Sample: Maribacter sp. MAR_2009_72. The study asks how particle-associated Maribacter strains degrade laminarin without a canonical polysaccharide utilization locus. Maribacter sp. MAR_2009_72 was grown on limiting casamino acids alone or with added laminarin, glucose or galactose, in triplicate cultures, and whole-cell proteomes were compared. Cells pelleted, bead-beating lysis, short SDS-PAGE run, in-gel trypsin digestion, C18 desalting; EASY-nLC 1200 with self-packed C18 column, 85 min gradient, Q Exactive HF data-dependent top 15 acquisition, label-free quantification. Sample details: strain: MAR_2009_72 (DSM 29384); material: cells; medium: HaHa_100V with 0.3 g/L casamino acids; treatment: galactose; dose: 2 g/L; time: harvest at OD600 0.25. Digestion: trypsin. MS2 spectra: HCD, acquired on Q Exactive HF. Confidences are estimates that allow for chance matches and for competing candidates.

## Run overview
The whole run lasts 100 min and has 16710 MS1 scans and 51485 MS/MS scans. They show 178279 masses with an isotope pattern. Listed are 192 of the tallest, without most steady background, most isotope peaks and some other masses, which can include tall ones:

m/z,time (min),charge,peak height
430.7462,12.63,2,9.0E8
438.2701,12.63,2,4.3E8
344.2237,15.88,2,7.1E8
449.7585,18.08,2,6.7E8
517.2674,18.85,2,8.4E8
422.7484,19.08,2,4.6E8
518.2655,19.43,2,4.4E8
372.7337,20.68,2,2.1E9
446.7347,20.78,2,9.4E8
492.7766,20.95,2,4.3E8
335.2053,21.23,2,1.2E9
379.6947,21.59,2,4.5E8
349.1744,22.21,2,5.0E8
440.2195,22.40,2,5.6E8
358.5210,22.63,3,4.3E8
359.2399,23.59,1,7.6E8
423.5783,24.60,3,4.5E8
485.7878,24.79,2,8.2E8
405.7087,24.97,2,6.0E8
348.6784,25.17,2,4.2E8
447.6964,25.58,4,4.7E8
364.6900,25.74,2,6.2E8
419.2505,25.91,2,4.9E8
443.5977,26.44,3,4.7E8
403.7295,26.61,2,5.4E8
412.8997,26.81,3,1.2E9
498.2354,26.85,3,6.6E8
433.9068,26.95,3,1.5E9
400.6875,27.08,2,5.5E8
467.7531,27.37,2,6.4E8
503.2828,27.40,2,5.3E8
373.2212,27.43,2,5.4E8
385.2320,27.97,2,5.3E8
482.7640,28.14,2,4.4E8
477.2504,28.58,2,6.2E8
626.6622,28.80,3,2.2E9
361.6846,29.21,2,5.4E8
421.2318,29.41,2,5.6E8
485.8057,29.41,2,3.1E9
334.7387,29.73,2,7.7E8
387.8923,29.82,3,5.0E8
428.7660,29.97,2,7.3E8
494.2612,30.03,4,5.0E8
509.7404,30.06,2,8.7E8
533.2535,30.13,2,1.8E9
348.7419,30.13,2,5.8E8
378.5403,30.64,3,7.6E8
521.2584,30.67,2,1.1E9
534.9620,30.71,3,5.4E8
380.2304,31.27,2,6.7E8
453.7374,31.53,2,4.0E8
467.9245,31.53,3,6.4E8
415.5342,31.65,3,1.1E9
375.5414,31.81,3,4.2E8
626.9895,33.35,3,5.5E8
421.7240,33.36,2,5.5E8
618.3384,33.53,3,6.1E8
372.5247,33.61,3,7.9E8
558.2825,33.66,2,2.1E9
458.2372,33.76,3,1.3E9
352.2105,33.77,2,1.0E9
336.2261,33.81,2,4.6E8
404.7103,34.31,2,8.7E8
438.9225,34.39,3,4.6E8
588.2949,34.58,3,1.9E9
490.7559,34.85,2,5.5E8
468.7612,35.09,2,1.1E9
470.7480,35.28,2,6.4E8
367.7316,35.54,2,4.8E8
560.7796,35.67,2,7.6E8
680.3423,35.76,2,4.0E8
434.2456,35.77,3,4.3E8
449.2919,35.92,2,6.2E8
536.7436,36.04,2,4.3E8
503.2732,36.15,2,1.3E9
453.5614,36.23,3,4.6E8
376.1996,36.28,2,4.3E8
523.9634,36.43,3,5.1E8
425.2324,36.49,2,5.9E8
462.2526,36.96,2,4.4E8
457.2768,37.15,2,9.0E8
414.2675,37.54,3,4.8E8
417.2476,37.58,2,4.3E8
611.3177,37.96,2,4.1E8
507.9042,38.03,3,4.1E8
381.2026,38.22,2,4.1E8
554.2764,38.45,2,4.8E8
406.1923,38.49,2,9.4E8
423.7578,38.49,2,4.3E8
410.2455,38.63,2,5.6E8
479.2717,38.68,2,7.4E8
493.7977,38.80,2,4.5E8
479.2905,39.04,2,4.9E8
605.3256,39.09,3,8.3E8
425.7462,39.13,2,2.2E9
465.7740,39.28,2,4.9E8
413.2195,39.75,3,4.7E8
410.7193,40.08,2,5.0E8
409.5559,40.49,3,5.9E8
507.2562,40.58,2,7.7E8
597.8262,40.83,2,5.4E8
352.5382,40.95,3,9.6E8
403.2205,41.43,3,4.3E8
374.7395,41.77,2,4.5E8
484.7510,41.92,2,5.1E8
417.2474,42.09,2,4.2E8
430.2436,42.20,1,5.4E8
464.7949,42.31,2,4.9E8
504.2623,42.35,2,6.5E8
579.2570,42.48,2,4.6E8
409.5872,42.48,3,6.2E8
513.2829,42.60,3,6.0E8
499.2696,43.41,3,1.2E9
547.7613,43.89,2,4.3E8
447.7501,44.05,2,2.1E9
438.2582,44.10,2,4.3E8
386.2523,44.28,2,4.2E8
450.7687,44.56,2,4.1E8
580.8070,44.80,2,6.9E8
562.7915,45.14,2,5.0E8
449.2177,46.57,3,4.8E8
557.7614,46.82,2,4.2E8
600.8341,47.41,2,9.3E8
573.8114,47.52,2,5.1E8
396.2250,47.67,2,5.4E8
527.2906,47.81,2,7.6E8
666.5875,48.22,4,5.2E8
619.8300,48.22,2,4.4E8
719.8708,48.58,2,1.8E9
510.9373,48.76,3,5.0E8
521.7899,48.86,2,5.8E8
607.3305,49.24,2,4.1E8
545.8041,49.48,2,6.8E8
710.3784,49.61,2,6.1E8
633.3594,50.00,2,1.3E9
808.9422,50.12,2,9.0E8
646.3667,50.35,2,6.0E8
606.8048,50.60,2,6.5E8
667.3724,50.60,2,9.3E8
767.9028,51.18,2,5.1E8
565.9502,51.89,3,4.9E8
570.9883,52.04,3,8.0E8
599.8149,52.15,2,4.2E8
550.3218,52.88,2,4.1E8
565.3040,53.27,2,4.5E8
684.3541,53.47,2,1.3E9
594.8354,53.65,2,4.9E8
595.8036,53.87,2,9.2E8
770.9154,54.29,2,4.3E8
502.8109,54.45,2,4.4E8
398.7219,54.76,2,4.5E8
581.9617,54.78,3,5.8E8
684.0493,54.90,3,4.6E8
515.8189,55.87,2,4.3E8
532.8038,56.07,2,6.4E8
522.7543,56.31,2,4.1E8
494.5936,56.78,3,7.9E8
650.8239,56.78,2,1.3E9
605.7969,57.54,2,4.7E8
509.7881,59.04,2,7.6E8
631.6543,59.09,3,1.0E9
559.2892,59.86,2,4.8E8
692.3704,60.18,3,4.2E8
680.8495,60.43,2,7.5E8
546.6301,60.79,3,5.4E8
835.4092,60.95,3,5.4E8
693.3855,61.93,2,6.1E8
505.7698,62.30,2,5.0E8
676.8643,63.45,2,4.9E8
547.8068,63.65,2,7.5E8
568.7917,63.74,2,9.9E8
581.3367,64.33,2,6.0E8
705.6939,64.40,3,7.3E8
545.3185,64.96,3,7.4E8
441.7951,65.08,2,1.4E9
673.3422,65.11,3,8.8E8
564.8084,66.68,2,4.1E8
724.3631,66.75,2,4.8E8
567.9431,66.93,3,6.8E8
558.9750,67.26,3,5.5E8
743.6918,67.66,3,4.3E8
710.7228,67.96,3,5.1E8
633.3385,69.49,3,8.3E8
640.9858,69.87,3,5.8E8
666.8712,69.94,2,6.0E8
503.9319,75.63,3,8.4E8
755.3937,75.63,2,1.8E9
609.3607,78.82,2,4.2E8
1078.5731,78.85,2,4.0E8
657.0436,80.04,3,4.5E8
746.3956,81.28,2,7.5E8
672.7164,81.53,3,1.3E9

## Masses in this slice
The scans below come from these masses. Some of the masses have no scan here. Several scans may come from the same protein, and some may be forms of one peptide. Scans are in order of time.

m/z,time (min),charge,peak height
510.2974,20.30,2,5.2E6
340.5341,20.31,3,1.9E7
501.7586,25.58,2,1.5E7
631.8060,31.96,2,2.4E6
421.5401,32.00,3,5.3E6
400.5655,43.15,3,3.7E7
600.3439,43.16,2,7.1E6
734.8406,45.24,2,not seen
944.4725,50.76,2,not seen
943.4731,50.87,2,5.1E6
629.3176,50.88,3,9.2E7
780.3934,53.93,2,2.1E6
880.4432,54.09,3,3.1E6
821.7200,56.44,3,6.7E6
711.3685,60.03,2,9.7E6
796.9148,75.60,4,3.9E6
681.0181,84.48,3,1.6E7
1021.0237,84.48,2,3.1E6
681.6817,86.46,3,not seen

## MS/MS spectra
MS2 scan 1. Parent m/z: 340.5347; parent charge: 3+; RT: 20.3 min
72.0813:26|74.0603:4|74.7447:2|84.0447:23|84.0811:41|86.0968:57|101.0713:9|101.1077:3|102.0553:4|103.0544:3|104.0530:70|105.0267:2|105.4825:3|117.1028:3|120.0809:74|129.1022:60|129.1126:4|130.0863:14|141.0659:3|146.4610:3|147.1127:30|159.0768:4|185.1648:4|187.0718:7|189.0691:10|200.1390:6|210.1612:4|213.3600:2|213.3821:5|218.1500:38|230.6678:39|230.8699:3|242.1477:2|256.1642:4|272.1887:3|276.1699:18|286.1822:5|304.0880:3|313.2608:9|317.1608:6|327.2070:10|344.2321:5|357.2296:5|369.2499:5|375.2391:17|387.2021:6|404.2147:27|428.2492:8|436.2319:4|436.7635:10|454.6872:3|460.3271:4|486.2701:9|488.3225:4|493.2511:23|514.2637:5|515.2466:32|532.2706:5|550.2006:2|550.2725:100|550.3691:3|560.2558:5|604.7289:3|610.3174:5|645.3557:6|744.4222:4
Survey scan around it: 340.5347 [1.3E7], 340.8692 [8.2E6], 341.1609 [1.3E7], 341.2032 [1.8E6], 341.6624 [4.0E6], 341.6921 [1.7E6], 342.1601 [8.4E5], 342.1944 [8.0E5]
Ion assignments:
y1: 147.11
y1^2+: 74.06
y2: 218.15
y4: 404.21
y5: 532.27
y6: 645.36
y7: 744.42
y8^2+: 436.76
b2: 276.17
b3: 375.24
b4: 488.32
y1-H2O: 129.10
y1-NH3: 130.09
y2-H2O: 200.14
y5-H2O: 514.26
y5-NH3: 515.25
y8-NH3^2+: 428.25
b3-H2O: 357.23
a4: 460.33
internal-GE-CO: 159.08
internal-GE: 187.07
internal-IQ: 242.15
imm. V: 72.08
imm. E-H2O: 84.04
imm. K-NH3: 84.08
imm. L/I: 86.10
imm. Q: 101.07
imm. K: 101.11
imm. E: 102.06
imm. F: 120.08
Peptide: FKVIQGEAK
Probability correct: 99%
Not ruled out: nothing close
Protein: Putative NAD(P)H nitroreductase (V1I91_02265, A0ABU7IPY3, Maribacter cobaltidurans)

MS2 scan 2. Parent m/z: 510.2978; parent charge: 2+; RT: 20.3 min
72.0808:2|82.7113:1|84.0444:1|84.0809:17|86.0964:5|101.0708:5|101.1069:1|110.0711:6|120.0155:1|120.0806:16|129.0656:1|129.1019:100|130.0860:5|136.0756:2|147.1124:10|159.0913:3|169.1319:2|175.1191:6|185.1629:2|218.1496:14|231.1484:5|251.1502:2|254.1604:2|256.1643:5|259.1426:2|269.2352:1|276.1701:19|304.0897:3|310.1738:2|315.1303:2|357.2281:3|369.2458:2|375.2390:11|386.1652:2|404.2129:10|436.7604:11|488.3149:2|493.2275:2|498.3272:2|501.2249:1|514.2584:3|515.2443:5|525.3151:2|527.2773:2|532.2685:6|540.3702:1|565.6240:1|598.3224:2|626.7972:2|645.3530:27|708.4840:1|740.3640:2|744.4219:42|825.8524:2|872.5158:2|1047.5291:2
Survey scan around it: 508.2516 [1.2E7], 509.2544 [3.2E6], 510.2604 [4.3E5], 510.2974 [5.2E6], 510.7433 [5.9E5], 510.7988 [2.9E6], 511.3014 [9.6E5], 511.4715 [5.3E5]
Same neutral mass as scan 1, in a different charge state and at about the same time. The peaks in common include that scan's b4, y1, y2, y4, y5, y6, y7 and y8^2+.
Ion assignments:
y1: 147.11
y2: 218.15
y4: 404.21
y5: 532.27
y6: 645.35
y7: 744.42
y8: 872.52
y8^2+: 436.76
b2: 276.17
b3: 375.24
b4: 488.31
y1-H2O: 129.10
y1-NH3: 130.09
y5-H2O: 514.26
y5-NH3: 515.24
b2-NH3: 259.14
b3-H2O: 357.23
internal-QGE: 315.13
internal-QGEA: 386.17
imm. V: 72.08
imm. E-H2O: 84.04
imm. K-NH3: 84.08
imm. L/I: 86.10
imm. Q: 101.07
imm. K: 101.11
imm. F: 120.08
Peptide: FKVIQGEAK
Probability correct: 99%
Not ruled out: nothing close
Protein: Putative NAD(P)H nitroreductase (V1I91_02265, A0ABU7IPY3, Maribacter cobaltidurans)

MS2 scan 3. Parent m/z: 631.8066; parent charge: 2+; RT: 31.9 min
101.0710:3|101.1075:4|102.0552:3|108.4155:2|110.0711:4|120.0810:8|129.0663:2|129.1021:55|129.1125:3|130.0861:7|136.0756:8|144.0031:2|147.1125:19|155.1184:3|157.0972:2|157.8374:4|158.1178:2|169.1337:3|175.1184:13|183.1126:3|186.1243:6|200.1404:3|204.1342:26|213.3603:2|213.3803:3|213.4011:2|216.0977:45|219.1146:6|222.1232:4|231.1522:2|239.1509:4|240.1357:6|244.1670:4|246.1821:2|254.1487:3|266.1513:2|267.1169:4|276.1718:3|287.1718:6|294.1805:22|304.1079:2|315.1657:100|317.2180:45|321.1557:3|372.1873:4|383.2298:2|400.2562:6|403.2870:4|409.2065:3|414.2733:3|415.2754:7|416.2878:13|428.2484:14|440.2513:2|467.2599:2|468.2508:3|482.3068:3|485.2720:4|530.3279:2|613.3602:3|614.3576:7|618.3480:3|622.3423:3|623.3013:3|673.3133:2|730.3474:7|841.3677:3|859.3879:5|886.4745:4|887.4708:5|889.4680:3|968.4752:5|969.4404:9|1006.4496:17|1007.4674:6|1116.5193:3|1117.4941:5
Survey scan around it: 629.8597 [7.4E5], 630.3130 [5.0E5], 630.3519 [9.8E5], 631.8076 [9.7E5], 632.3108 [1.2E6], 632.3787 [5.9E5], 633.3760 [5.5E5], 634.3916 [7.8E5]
Ion assignments:
y1: 147.11
y2: 294.18
y3: 409.21
y5: 673.31
y6: 730.35
y7: 859.39
y8: 1006.45
b8: 969.44
b9: 1116.52
y1-H2O: 129.10
y1-NH3: 130.09
y2-H2O: 276.17
y7-H2O: 841.37
y9-NH3: 1117.49
b2-H2O: 239.15
b2-NH3: 240.14
a1: 101.11
p-NH3^2+: 623.30
imm. Q: 101.07
imm. E: 102.06
imm. F: 120.08
imm. Y: 136.08
Peptide: KQFEGTYDFK
Probability correct: 99%
Not ruled out: nothing close

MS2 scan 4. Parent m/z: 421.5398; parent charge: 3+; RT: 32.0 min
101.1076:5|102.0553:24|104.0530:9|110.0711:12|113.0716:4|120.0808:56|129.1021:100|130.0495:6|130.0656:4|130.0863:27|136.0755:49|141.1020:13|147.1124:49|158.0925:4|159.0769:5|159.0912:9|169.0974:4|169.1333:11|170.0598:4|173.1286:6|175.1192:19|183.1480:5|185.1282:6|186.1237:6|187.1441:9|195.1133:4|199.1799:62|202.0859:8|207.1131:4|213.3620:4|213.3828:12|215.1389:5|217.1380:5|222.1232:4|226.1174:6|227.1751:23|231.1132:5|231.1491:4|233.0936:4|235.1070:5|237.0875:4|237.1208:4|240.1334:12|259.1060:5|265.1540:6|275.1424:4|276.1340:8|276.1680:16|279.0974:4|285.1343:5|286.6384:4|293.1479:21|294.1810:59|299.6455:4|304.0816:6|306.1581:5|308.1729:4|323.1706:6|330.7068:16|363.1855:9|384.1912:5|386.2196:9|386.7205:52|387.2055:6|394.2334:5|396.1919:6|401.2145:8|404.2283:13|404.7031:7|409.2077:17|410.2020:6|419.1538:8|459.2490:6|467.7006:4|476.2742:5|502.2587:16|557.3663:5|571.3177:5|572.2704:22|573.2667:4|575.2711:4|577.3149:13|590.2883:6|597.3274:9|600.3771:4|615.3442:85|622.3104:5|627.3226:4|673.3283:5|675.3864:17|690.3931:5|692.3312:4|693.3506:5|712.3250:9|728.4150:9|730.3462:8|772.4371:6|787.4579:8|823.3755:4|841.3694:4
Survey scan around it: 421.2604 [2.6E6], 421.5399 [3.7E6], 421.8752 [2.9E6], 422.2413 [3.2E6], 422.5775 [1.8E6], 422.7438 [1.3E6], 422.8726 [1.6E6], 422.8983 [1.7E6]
Same neutral mass as scan 3, in a different charge state and at about the same time. Recurring here: that scan's y1, y2, y3 and y6.
Ion assignments:
y1: 147.11
y2: 294.18
y3: 409.21
y4: 572.27
y4^2+: 286.64
y6: 730.35
b3: 404.23
b5: 590.29
y1-H2O: 129.10
y1-NH3: 130.09
y2-H2O: 276.17
y6-H2O: 712.33
y7-H2O: 841.37
b2-NH3: 240.13
b2-H2O^2+: 120.08
b3-H2O: 386.22
b3-NH3: 387.21
b5-NH3: 573.27
a1: 101.11
imm. E: 102.06
imm. Y: 136.08
Peptide: KQFEGTYDFK
Probability correct: 99%
Not ruled out: nothing close

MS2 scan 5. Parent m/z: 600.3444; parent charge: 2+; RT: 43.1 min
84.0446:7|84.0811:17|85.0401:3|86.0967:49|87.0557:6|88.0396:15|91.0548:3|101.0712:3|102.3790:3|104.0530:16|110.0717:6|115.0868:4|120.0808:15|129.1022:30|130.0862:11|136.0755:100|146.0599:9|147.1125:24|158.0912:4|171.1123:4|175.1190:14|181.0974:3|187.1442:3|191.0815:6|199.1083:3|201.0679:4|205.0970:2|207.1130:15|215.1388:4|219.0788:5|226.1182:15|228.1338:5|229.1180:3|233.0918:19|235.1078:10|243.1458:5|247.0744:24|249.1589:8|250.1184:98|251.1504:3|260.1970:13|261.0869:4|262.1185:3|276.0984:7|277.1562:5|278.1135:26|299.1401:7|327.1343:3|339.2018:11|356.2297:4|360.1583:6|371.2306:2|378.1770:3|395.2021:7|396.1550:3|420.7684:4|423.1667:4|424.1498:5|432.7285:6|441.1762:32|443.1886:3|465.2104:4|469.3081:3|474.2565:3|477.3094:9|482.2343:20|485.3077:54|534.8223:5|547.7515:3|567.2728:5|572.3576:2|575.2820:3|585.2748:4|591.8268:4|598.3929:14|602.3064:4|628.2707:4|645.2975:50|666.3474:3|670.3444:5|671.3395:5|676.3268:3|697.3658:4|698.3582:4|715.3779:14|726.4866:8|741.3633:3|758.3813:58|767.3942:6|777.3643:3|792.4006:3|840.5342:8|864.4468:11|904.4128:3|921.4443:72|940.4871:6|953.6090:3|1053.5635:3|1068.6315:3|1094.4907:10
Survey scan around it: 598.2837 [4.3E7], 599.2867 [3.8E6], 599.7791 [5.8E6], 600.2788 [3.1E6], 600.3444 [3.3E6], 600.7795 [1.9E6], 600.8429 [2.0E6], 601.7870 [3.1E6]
Ion assignments:
y1: 147.11
y2: 260.20
y4: 485.31
y5: 598.39
y6: 726.49
y7: 840.53
y7^2+: 420.77
y8: 953.61
y8^2+: 477.31
y9: 1068.63
y9^2+: 534.82
b2: 247.07
b3: 360.16
b6: 715.38
b8: 940.49
b9: 1053.56
y1-H2O: 129.10
y1-NH3: 130.09
y3-NH3: 371.23
b5-NH3: 585.27
b6-H2O: 697.37
b6-NH3: 698.36
a2: 219.08
p-NH3^2+: 591.83
internal-IPQ: 339.20
internal-LNK: 356.23
imm. Q-NH3: 84.04
imm. K-NH3: 84.08
imm. L/I: 86.10
imm. N: 87.06
imm. D: 88.04
imm. Q: 101.07
imm. M: 104.05
Peptide: MDLNKIPQIK
Probability correct: 99%
Not ruled out: nothing close
Further peaks fit a co-eluting peptide: AYTPTVSDAFK (2+), giving b2 235.11, y5 567.27, y6 666.35, y7 767.39, y8 864.45

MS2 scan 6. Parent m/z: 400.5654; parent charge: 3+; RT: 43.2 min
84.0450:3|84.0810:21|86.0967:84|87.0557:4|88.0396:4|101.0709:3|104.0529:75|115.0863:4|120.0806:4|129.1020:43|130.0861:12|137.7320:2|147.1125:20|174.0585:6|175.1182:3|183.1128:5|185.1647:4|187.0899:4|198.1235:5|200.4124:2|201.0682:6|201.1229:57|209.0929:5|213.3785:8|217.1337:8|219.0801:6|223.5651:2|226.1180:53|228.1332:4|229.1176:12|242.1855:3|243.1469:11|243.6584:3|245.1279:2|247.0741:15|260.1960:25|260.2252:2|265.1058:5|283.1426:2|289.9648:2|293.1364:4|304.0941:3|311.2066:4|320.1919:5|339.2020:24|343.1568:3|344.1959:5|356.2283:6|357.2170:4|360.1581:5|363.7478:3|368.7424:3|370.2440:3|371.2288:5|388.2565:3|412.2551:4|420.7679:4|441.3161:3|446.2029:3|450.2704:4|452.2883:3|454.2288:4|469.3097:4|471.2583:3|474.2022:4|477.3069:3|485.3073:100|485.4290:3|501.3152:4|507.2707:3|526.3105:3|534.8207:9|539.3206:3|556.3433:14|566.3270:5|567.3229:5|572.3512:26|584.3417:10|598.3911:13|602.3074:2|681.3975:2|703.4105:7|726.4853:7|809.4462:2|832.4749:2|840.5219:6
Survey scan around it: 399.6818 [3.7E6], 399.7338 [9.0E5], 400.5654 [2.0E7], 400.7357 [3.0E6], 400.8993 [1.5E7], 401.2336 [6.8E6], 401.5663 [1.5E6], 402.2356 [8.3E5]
The same neutral mass as scan 5, in a different charge state and at about the same time. The peaks in common include that scan's y2, y4, y5, y6, y7, y7^2+, y8^2+ and y9^2+.
Ion assignments:
y1: 147.11
y2: 260.20
y3: 388.26
y4: 485.31
y5: 598.39
y6: 726.49
y6^2+: 363.75
y7: 840.52
y7^2+: 420.77
y8^2+: 477.31
y9^2+: 534.82
b2: 247.07
b3: 360.16
b4: 474.20
y1-H2O: 129.10
y1-NH3: 130.09
y2-H2O: 242.19
y3-H2O: 370.24
y3-NH3: 371.23
y7-NH3^2+: 412.26
y9-NH3^2+: 526.31
b5-NH3^2+: 293.14
a2: 219.08
a4: 446.20
internal-PQ-CO: 198.12
internal-DL-CO: 201.12
internal-PQ: 226.12
internal-LN: 228.13
internal-DL: 229.12
internal-NK: 243.15
internal-IPQ: 339.20
internal-LNK: 356.23
internal-IPQI: 452.29
internal-LNKI: 469.31
internal-DLNK: 471.26
imm. Q-NH3: 84.05
imm. K-NH3: 84.08
imm. L/I: 86.10
imm. N: 87.06
imm. D: 88.04
imm. Q: 101.07
imm. M: 104.05
Peptide: MDLNKIPQIK
Probability correct: 99%
Not ruled out: nothing close

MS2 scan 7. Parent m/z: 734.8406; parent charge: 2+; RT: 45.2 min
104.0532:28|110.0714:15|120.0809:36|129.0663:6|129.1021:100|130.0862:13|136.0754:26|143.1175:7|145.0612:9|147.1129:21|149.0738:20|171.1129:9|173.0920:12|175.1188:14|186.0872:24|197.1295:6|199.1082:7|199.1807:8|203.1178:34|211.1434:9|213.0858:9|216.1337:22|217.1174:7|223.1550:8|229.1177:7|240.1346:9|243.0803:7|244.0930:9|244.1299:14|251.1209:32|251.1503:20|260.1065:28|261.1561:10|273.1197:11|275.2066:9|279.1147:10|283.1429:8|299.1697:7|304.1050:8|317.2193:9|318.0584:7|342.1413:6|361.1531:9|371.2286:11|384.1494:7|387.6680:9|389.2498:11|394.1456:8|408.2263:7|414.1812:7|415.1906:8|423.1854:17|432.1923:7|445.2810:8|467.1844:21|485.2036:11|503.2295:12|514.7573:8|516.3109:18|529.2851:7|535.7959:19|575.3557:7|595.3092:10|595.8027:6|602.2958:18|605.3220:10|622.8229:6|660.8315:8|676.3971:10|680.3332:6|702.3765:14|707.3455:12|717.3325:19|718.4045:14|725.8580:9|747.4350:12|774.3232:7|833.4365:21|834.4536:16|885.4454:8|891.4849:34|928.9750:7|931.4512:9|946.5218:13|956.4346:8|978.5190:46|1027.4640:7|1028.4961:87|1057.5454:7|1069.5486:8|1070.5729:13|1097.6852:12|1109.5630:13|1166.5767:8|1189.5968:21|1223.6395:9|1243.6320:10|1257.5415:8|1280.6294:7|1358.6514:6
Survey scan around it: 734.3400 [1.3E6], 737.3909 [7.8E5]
Ion assignments: none made
Peptide: no reliable match

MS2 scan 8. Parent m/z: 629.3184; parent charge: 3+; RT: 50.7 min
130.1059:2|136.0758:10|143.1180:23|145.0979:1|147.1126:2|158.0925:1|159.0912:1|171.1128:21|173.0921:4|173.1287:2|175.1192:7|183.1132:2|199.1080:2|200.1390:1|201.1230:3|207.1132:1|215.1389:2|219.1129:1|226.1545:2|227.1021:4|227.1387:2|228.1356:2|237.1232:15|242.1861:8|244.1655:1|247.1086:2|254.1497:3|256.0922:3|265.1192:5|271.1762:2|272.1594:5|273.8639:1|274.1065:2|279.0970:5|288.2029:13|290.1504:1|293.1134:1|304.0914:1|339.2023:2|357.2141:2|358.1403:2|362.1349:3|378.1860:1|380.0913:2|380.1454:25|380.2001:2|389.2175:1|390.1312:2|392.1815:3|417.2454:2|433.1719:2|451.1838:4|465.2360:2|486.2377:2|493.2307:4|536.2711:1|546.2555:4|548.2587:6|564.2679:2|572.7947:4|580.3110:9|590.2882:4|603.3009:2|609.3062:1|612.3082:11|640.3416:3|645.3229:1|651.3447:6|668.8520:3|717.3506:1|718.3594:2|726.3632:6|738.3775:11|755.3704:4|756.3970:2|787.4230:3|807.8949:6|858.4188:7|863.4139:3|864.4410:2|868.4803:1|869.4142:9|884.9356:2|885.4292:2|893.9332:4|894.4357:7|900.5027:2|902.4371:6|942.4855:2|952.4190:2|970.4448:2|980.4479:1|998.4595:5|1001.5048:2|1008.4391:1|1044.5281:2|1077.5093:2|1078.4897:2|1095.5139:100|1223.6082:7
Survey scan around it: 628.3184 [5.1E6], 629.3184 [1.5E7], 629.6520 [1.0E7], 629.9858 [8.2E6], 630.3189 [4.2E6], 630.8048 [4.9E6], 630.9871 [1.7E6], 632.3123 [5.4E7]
Ion assignments:
y1: 175.12
y2: 288.20
y3: 417.25
y4: 580.31
y5: 651.34
y6: 738.38
y7: 869.41
y8: 998.46
y9: 1095.51
y9^2+: 548.26
y10: 1223.61
y10^2+: 612.31
y11^2+: 668.85
y12^2+: 726.36
y13^2+: 807.89
y14^2+: 858.42
y15^2+: 893.93
b2: 171.11
b3: 272.16
y1-NH3: 158.09
y2-NH3: 271.18
y8-H2O: 980.45
y9-H2O: 1077.51
y9-NH3: 1078.49
y10-H2O^2+: 603.30
y15-H2O^2+: 884.94
y15-NH3^2+: 885.43
b3-H2O: 254.15
b6-H2O: 645.32
a2: 143.12
a3: 244.17
internal-AT-CO: 145.10
internal-AT: 173.09
internal-PE-CO: 199.11
internal-KP: 226.15
internal-PE: 227.10
internal-TY-CO: 237.12
internal-LK: 242.19
internal-TY-H2O: 247.11
internal-TY: 265.12
internal-YD: 279.10
internal-YE: 293.11
internal-DLK: 357.21
internal-PEM: 358.14
internal-TYD-H2O: 362.13
internal-TYD: 380.15
internal-YDL: 392.18
internal-ATYD: 451.18
internal-KPEM: 486.24
internal-TYDL: 493.23
imm. Y: 136.08
y15^2+ M+1: 894.44
Peptide: VATYDLKPEMSAYEIR
Probability correct: 99%
Not ruled out: nothing close

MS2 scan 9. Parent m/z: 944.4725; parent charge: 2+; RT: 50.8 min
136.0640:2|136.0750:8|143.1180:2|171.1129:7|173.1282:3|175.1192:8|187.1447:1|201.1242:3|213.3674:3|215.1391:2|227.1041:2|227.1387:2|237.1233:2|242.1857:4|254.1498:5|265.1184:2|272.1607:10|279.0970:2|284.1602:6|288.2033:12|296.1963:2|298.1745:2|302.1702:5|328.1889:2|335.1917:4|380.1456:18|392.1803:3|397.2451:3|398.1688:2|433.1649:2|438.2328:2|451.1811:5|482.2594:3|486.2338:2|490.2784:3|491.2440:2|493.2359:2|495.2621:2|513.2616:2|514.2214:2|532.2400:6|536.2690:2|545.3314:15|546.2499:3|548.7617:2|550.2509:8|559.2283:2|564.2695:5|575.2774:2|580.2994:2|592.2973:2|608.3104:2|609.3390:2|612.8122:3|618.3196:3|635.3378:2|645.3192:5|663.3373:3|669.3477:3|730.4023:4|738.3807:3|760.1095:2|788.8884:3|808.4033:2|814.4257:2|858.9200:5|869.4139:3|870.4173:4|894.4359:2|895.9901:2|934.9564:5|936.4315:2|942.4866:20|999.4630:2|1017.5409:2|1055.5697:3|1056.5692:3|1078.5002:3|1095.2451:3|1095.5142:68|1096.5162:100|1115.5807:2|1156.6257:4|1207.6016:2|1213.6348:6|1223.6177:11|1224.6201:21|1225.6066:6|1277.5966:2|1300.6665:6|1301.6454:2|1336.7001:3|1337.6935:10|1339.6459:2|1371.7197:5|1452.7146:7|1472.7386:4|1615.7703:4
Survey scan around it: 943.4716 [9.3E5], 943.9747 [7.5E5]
Ion assignments:
y1: 175.12
y2: 288.20
y4: 580.30
y6: 738.38
y7: 869.41
y9: 1095.51
y10: 1223.62
y11: 1336.70
b2: 171.11
b3: 272.16
b5: 550.25
b6: 663.34
b9: 1017.54
y9-NH3: 1078.50
b3-H2O: 254.15
b5-H2O: 532.24
b6-H2O: 645.32
a2: 143.12
a6: 635.34
p-NH3^2+: 934.96
internal-TYD: 380.15
internal-YDL: 392.18
internal-ATYD: 451.18
imm. Y: 136.08
y7 M+1: 870.42
y9 M+1: 1096.52
y10 M+1: 1224.62
y11 M+1: 1337.69
Peptide: VATYDLKPEMSAYEIR via the M+2 peak
Probability correct: 99%
Not ruled out: nothing close

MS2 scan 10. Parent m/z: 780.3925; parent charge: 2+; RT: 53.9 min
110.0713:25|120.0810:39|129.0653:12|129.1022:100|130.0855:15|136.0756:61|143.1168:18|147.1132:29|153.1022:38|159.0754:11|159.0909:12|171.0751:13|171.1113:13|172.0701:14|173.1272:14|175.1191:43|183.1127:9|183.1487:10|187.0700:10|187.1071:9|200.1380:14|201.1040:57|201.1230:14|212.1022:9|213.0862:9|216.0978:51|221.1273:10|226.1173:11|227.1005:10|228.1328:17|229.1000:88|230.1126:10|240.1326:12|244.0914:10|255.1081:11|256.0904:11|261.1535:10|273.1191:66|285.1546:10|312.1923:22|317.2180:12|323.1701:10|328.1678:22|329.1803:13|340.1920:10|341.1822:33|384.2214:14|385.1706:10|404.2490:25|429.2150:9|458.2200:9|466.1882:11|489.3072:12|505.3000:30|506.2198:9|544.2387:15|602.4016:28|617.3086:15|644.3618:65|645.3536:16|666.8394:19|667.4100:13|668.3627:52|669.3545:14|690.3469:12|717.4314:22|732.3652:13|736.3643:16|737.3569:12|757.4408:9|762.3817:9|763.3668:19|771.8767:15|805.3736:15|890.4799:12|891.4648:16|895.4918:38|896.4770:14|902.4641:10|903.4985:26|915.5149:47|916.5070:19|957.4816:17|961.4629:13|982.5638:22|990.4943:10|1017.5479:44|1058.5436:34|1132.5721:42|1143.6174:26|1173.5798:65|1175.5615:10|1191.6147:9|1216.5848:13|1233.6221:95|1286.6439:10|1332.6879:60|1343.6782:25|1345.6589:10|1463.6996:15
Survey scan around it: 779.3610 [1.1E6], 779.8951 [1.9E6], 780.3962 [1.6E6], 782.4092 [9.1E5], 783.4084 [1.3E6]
Ion assignments:
y1: 147.11
y3: 317.22
y4: 404.25
y5: 505.30
y6: 668.36
y8: 895.49
y9: 1058.54
y10: 1173.58
y11: 1286.64
y12: 1343.68
b2: 216.10
b3: 273.12
y1-H2O: 129.10
y1-NH3: 130.09
b3-H2O: 255.11
b3-NH3: 256.09
internal-NGL: 285.15
imm. Y: 136.08
Peptide: TNGLDYNIYTSGLK via the M+1 peak
Probability correct: 99%
Not ruled out: nothing close

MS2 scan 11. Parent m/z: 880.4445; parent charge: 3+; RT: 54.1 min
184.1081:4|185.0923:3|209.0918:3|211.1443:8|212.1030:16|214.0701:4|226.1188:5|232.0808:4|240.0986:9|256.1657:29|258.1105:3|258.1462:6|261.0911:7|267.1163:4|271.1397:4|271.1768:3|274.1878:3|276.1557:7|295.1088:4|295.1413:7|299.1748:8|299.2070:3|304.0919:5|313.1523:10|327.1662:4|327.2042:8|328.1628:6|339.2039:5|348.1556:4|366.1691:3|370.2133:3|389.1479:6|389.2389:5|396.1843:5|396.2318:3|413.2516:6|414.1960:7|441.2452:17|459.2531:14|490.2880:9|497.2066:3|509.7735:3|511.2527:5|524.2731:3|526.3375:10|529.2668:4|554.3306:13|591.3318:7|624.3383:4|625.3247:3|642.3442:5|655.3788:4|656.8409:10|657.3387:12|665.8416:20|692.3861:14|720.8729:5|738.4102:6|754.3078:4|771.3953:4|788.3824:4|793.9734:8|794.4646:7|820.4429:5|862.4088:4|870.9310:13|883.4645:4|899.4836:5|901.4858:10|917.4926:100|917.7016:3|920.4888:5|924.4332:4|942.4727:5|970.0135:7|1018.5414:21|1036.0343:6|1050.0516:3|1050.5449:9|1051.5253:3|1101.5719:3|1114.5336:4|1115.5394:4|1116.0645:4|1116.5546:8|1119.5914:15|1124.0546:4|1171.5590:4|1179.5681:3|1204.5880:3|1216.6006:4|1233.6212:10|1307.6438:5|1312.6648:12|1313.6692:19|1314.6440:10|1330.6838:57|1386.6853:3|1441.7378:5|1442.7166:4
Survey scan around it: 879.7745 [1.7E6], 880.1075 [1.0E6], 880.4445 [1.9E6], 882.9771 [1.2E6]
Ion assignments:
y2: 276.16
y3: 389.24
y4: 490.29
y5: 591.33
y6: 692.39
y7: 820.44
y8: 917.49
y8^2+: 459.25
y9: 1018.54
y9^2+: 509.77
y10: 1119.59
y11: 1233.62
y12: 1330.68
y12^2+: 665.84
b3: 256.17
b4: 327.20
b6: 441.25
b7: 554.33
b8: 655.38
b12: 1179.57
b13: 1307.64
y2-H2O: 258.15
y8-H2O: 899.48
y10-H2O: 1101.57
y11-NH3: 1216.60
y12-H2O: 1312.66
y12-NH3: 1313.67
y12-H2O^2+: 656.84
y12-NH3^2+: 657.34
y13-NH3: 1441.74
y13-H2O^2+: 720.87
b9-H2O: 738.41
b10-H2O: 901.49
b14-H2O: 1386.69
a4: 299.21
a6: 413.25
a7: 526.34
internal-PN-CO: 184.11
internal-PN: 212.10
internal-QP: 226.12
internal-EQ-H2O: 240.10
internal-EQ: 258.11
internal-ME: 261.09
internal-YM-CO: 267.12
internal-YM: 295.11
internal-PNT-H2O: 295.14
internal-PNT: 313.15
internal-TPQ: 327.17
internal-TTY-H2O: 348.16
internal-TTY: 366.17
internal-MEQ: 389.15
internal-PNTT: 414.20
internal-TTYM: 497.21
internal-PNTTP: 511.25
internal-PQTTTI: 642.34
Peptide: AALAGGITTYMEQPNTTPQTTTIEK via the M+2 peak
Probability correct: 99%
Not ruled out: nothing close

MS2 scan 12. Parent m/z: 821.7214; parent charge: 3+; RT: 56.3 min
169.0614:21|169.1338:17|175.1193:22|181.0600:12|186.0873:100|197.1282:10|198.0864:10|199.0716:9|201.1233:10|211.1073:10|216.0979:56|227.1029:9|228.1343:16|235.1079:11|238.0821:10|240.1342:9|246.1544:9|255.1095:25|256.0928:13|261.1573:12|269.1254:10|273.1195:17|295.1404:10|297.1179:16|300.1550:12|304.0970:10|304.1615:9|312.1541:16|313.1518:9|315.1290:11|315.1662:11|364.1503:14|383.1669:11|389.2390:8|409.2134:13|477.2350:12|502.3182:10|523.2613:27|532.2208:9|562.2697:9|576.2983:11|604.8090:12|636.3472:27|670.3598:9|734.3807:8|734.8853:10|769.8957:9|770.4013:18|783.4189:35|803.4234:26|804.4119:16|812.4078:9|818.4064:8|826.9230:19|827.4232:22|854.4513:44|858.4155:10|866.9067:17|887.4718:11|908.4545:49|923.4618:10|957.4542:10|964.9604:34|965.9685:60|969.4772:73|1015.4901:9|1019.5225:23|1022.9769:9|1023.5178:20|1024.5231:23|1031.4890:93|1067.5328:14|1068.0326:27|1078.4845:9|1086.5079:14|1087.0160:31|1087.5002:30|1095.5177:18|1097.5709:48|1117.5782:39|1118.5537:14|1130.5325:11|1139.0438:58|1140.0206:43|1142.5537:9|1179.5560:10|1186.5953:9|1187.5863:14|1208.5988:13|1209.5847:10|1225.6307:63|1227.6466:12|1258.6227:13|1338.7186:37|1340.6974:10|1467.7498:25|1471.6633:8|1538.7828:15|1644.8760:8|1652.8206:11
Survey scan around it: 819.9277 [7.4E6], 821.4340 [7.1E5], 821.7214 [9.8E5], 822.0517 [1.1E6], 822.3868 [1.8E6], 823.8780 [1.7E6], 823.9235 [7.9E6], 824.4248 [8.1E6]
Ion assignments:
y1: 175.12
y2: 246.15
y3: 409.21
y4: 523.26
y5: 636.35
y6: 783.42
y7: 854.45
y8: 969.48
y9: 1097.57
y10: 1225.63
y11: 1338.72
y12: 1467.75
y12^2+: 734.38
y13: 1538.78
y13^2+: 769.90
y14: 1652.82
y14^2+: 826.92
y17^2+: 1031.49
y18^2+: 1095.52
y19^2+: 1139.04
b2: 186.09
b3: 273.12
y10-NH3: 1208.60
y10-NH3^2+: 604.81
y14-NH3^2+: 818.41
y17-NH3^2+: 1022.98
y18-H2O^2+: 1086.51
y18-NH3^2+: 1087.02
y19-NH3^2+: 1130.53
b2-NH3: 169.06
b3-H2O: 255.11
b3-NH3: 256.09
b4-H2O: 383.17
internal-SQ-H2O: 198.09
internal-SQ: 216.10
internal-LN: 228.13
internal-YA: 235.11
internal-FL: 261.16
internal-NAE-H2O: 297.12
internal-NAE: 315.13
internal-KDA: 315.17
y12^2+ M+1: 734.89
y13^2+ M+1: 770.40
y14^2+ M+1: 827.42
Peptide: NASQM(+15.99)DFNAEIQKDAFLNYAR via the M+1 peak
Probability correct: 90%
Not ruled out: nothing close

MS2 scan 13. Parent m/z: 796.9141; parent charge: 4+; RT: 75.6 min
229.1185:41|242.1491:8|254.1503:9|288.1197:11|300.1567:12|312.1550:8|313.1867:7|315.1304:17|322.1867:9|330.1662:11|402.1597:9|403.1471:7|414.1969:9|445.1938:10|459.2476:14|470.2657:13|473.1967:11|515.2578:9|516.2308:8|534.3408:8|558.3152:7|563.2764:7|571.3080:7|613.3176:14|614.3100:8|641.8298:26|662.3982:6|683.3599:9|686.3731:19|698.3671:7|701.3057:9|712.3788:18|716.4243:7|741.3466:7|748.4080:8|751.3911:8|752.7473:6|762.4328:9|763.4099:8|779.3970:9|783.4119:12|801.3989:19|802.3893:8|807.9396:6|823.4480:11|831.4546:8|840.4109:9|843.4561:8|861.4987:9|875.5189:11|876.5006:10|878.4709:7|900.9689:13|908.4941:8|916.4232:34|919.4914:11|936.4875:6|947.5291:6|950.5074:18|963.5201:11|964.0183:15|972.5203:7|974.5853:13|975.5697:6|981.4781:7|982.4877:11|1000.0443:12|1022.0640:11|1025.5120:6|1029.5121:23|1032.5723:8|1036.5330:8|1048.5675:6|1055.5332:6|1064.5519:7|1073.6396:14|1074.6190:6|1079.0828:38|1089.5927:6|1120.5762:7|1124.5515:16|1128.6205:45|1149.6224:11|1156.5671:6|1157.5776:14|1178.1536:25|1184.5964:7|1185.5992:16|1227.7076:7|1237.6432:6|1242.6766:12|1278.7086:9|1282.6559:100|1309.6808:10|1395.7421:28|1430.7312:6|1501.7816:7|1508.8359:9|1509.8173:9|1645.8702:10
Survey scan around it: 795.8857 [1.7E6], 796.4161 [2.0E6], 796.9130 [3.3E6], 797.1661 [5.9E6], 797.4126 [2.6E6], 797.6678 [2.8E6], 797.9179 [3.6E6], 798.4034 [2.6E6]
Ion assignments:
y2: 322.19
y3: 459.25
y4: 558.32
y5: 686.37
y6: 801.40
y7: 916.42
y8: 1029.51
y8^2+: 515.26
y10: 1185.60
y11: 1282.66
y11^2+: 641.83
y12: 1395.74
y12^2+: 698.37
y13: 1508.84
y14: 1645.87
y14^2+: 823.45
y16^2+: 908.49
y17^2+: 972.52
y18^2+: 1022.06
y19^2+: 1079.08
y20^2+: 1128.62
y20^3+: 752.75
y21^2+: 1178.15
y22^2+: 1242.68
b2: 229.12
b3: 330.17
b4: 445.19
b5: 516.23
b7: 701.31
y17-H2O^2+: 963.52
y17-NH3^2+: 964.02
b3-H2O: 312.16
internal-PGV: 254.15
internal-TDA: 288.12
internal-AEV: 300.16
internal-VVN: 313.19
internal-NAE: 315.13
internal-TDAN: 402.16
internal-NAEV: 414.20
Peptide: DITDANAEVVNVQGLHILPGVIDDQVHFR
Probability correct: 99%
Not ruled out: nothing close

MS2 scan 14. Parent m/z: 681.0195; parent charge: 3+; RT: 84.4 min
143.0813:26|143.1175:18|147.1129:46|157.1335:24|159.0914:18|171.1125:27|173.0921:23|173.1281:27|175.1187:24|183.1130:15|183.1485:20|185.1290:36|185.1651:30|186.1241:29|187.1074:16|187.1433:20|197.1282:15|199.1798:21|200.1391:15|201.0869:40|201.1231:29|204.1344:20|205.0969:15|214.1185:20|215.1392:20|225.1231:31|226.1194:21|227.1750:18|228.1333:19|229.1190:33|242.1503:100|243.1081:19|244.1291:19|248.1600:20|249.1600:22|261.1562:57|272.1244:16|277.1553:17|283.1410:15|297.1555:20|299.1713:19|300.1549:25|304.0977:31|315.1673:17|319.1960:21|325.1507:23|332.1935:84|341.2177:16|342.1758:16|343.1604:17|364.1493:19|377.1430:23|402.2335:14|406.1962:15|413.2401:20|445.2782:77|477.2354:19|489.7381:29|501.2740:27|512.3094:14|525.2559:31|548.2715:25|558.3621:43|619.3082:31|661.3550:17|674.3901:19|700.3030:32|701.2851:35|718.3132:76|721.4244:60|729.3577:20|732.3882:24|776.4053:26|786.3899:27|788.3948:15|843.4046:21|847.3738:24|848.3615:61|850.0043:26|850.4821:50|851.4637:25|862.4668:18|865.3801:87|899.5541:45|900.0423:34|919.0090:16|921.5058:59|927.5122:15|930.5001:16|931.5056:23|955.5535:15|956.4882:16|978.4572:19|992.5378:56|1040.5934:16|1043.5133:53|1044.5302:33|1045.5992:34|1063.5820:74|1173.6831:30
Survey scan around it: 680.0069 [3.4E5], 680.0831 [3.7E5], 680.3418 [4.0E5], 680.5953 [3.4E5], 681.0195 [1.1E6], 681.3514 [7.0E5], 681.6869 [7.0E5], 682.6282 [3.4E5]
Ion assignments:
y1: 147.11
y2: 261.16
y3: 332.19
y4: 445.28
y5: 558.36
y6: 721.42
y7: 850.48
y8: 921.51
y9: 992.54
y10: 1063.58
b2: 243.11
b3: 342.18
b6: 718.31
b7: 865.38
b8: 978.46
y2-NH3: 244.13
y3-NH3: 315.17
b3-NH3: 325.15
b6-H2O: 700.30
b6-NH3: 701.29
b7-H2O: 847.37
b7-NH3: 848.36
internal-AAA: 214.12
internal-AAE: 272.12
internal-IAN: 299.17
internal-AAAE: 343.16
internal-AEY: 364.15
internal-FND: 377.14
internal-EYL: 406.20
internal-AEYL: 477.24
Peptide: QNVFNDFIAAAEYLIANK
Probability correct: 99%
Not ruled out: nothing close

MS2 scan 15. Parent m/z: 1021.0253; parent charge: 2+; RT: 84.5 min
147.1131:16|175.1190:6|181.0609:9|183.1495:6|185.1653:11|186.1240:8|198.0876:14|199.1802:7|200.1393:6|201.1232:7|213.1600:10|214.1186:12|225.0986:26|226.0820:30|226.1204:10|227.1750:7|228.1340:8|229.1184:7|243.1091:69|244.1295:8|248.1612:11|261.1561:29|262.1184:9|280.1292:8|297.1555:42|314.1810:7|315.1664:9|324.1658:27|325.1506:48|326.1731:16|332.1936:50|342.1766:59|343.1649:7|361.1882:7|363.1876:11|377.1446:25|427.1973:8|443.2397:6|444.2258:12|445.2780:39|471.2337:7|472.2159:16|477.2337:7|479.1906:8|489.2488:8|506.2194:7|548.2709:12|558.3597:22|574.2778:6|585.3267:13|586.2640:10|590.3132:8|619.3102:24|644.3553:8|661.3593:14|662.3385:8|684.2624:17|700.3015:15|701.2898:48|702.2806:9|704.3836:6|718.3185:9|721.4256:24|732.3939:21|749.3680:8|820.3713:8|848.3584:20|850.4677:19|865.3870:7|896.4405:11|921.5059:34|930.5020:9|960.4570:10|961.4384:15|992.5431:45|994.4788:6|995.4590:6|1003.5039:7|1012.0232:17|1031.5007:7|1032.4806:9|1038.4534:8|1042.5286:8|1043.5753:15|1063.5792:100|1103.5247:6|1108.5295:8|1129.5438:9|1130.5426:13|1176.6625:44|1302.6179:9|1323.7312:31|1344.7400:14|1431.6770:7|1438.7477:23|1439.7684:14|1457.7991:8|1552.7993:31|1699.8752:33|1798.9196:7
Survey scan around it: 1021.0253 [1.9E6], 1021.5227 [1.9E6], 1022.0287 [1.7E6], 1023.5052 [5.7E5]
The same neutral mass as scan 14, in a different charge state and at about the same time. Shared peaks include scan 14's y3, y4, y5, y6, y7, y8, y9 and y10.
Ion assignments:
y1: 147.11
y2: 261.16
y3: 332.19
y4: 445.28
y5: 558.36
y6: 721.43
y7: 850.47
y8: 921.51
y9: 992.54
y10: 1063.58
y11: 1176.66
y12: 1323.73
y13: 1438.75
y14: 1552.80
y15: 1699.88
b2: 243.11
b3: 342.18
b4: 489.25
b6: 718.32
b7: 865.39
y2-NH3: 244.13
y3-NH3: 315.17
b2-H2O: 225.10
b2-NH3: 226.08
b3-H2O: 324.17
b3-NH3: 325.15
b4-H2O: 471.23
b4-NH3: 472.22
b5-NH3: 586.26
b6-H2O: 700.30
b6-NH3: 701.29
b7-NH3: 848.36
b8-H2O: 960.46
b8-NH3: 961.44
b9-H2O: 1031.50
b9-NH3: 1032.48
b10-NH3: 1103.52
b12-H2O: 1302.62
a3: 314.18
p-H2O^2+: 1012.02
internal-NV-CO: 186.12
internal-LI-CO: 199.18
internal-NV: 214.12
internal-LI: 227.18
internal-FN: 262.12
internal-NVF: 361.19
internal-FND: 377.14
internal-AEYL: 477.23
Peptide: QNVFNDFIAAAEYLIANK
Probability correct: 99%
Not ruled out: nothing close

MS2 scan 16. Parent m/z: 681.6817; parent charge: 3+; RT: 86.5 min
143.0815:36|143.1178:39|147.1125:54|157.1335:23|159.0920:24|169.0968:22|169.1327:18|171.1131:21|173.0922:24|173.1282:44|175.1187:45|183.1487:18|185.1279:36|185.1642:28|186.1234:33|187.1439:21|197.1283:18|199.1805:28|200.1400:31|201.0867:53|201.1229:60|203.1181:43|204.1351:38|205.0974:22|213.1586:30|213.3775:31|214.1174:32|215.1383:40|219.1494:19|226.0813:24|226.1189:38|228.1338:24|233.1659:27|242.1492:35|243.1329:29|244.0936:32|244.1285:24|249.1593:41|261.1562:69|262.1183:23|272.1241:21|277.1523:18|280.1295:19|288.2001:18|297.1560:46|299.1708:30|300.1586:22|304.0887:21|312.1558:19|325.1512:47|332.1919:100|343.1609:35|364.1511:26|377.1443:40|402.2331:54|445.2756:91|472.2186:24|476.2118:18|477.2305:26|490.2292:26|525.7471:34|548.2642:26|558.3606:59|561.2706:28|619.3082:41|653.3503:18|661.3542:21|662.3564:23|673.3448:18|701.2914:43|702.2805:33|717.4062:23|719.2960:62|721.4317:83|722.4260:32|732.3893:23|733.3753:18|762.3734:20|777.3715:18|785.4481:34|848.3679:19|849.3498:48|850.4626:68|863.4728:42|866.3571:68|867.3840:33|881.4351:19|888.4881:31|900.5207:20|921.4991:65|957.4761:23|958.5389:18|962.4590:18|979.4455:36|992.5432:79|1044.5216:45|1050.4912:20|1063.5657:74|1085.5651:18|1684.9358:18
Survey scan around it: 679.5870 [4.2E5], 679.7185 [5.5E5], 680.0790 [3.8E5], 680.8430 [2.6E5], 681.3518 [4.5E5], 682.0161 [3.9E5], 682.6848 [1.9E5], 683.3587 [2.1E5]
Ion assignments:
y1: 147.11
y2: 261.16
y3: 332.19
y4: 445.28
y5: 558.36
y6: 721.43
y7: 850.46
y8: 921.50
y9: 992.54
y10: 1063.57
y12^2+: 662.36
y17^2+: 957.48
b2: 244.09
b3: 343.16
b4: 490.23
b6: 719.30
b7: 866.36
b8: 979.45
b9: 1050.49
y2-NH3: 244.13
b2-H2O: 226.08
b3-H2O: 325.15
b4-H2O: 472.22
b6-H2O: 701.29
b6-NH3: 702.28
b7-H2O: 848.37
b7-NH3: 849.35
internal-AAA: 214.12
internal-AAE: 272.12
internal-IAN: 299.17
internal-AEY: 364.15
internal-FND: 377.14
internal-N(+0.98)VFN: 476.21
internal-AEYL: 477.23
Peptide: QN(+0.98)VFNDFIAAAEYLIANK via the M+1 peak
Probability correct: 75%
Not ruled out: Q(+0.98)NVFNDFIAAAEYLIANK via the M+1 peak 10%

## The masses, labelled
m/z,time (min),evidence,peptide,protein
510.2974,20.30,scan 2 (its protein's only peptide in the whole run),FKVIQGEAK,Putative NAD(P)H nitroreductase (A0ABU7IPY3) (rests on one peptide)
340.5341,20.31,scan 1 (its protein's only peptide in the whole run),FKVIQGEAK,Putative NAD(P)H nitroreductase (A0ABU7IPY3) (rests on one peptide)
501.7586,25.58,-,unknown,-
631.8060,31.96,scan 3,KQFEGTYDFK,-
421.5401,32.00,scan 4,KQFEGTYDFK,-
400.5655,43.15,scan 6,MDLNKIPQIK,-
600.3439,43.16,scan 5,MDLNKIPQIK,-
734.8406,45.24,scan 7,unknown,-
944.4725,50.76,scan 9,VATYDLKPEMSAYEIR via the M+2 peak,-
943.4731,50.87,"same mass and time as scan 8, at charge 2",VATYDLKPEMSAYEIR,-
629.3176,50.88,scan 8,VATYDLKPEMSAYEIR,-
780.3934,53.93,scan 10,TNGLDYNIYTSGLK via the M+1 peak,-
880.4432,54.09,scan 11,AALAGGITTYMEQPNTTPQTTTIEK via the M+2 peak,-
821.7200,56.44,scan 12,NASQM(+15.99)DFNAEIQKDAFLNYAR via the M+1 peak,-
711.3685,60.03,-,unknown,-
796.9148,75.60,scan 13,DITDANAEVVNVQGLHILPGVIDDQVHFR,-
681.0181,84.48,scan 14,QNVFNDFIAAAEYLIANK,-
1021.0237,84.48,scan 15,QNVFNDFIAAAEYLIANK,-
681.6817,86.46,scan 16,QN(+0.98)VFNDFIAAAEYLIANK via the M+1 peak (uncertain),-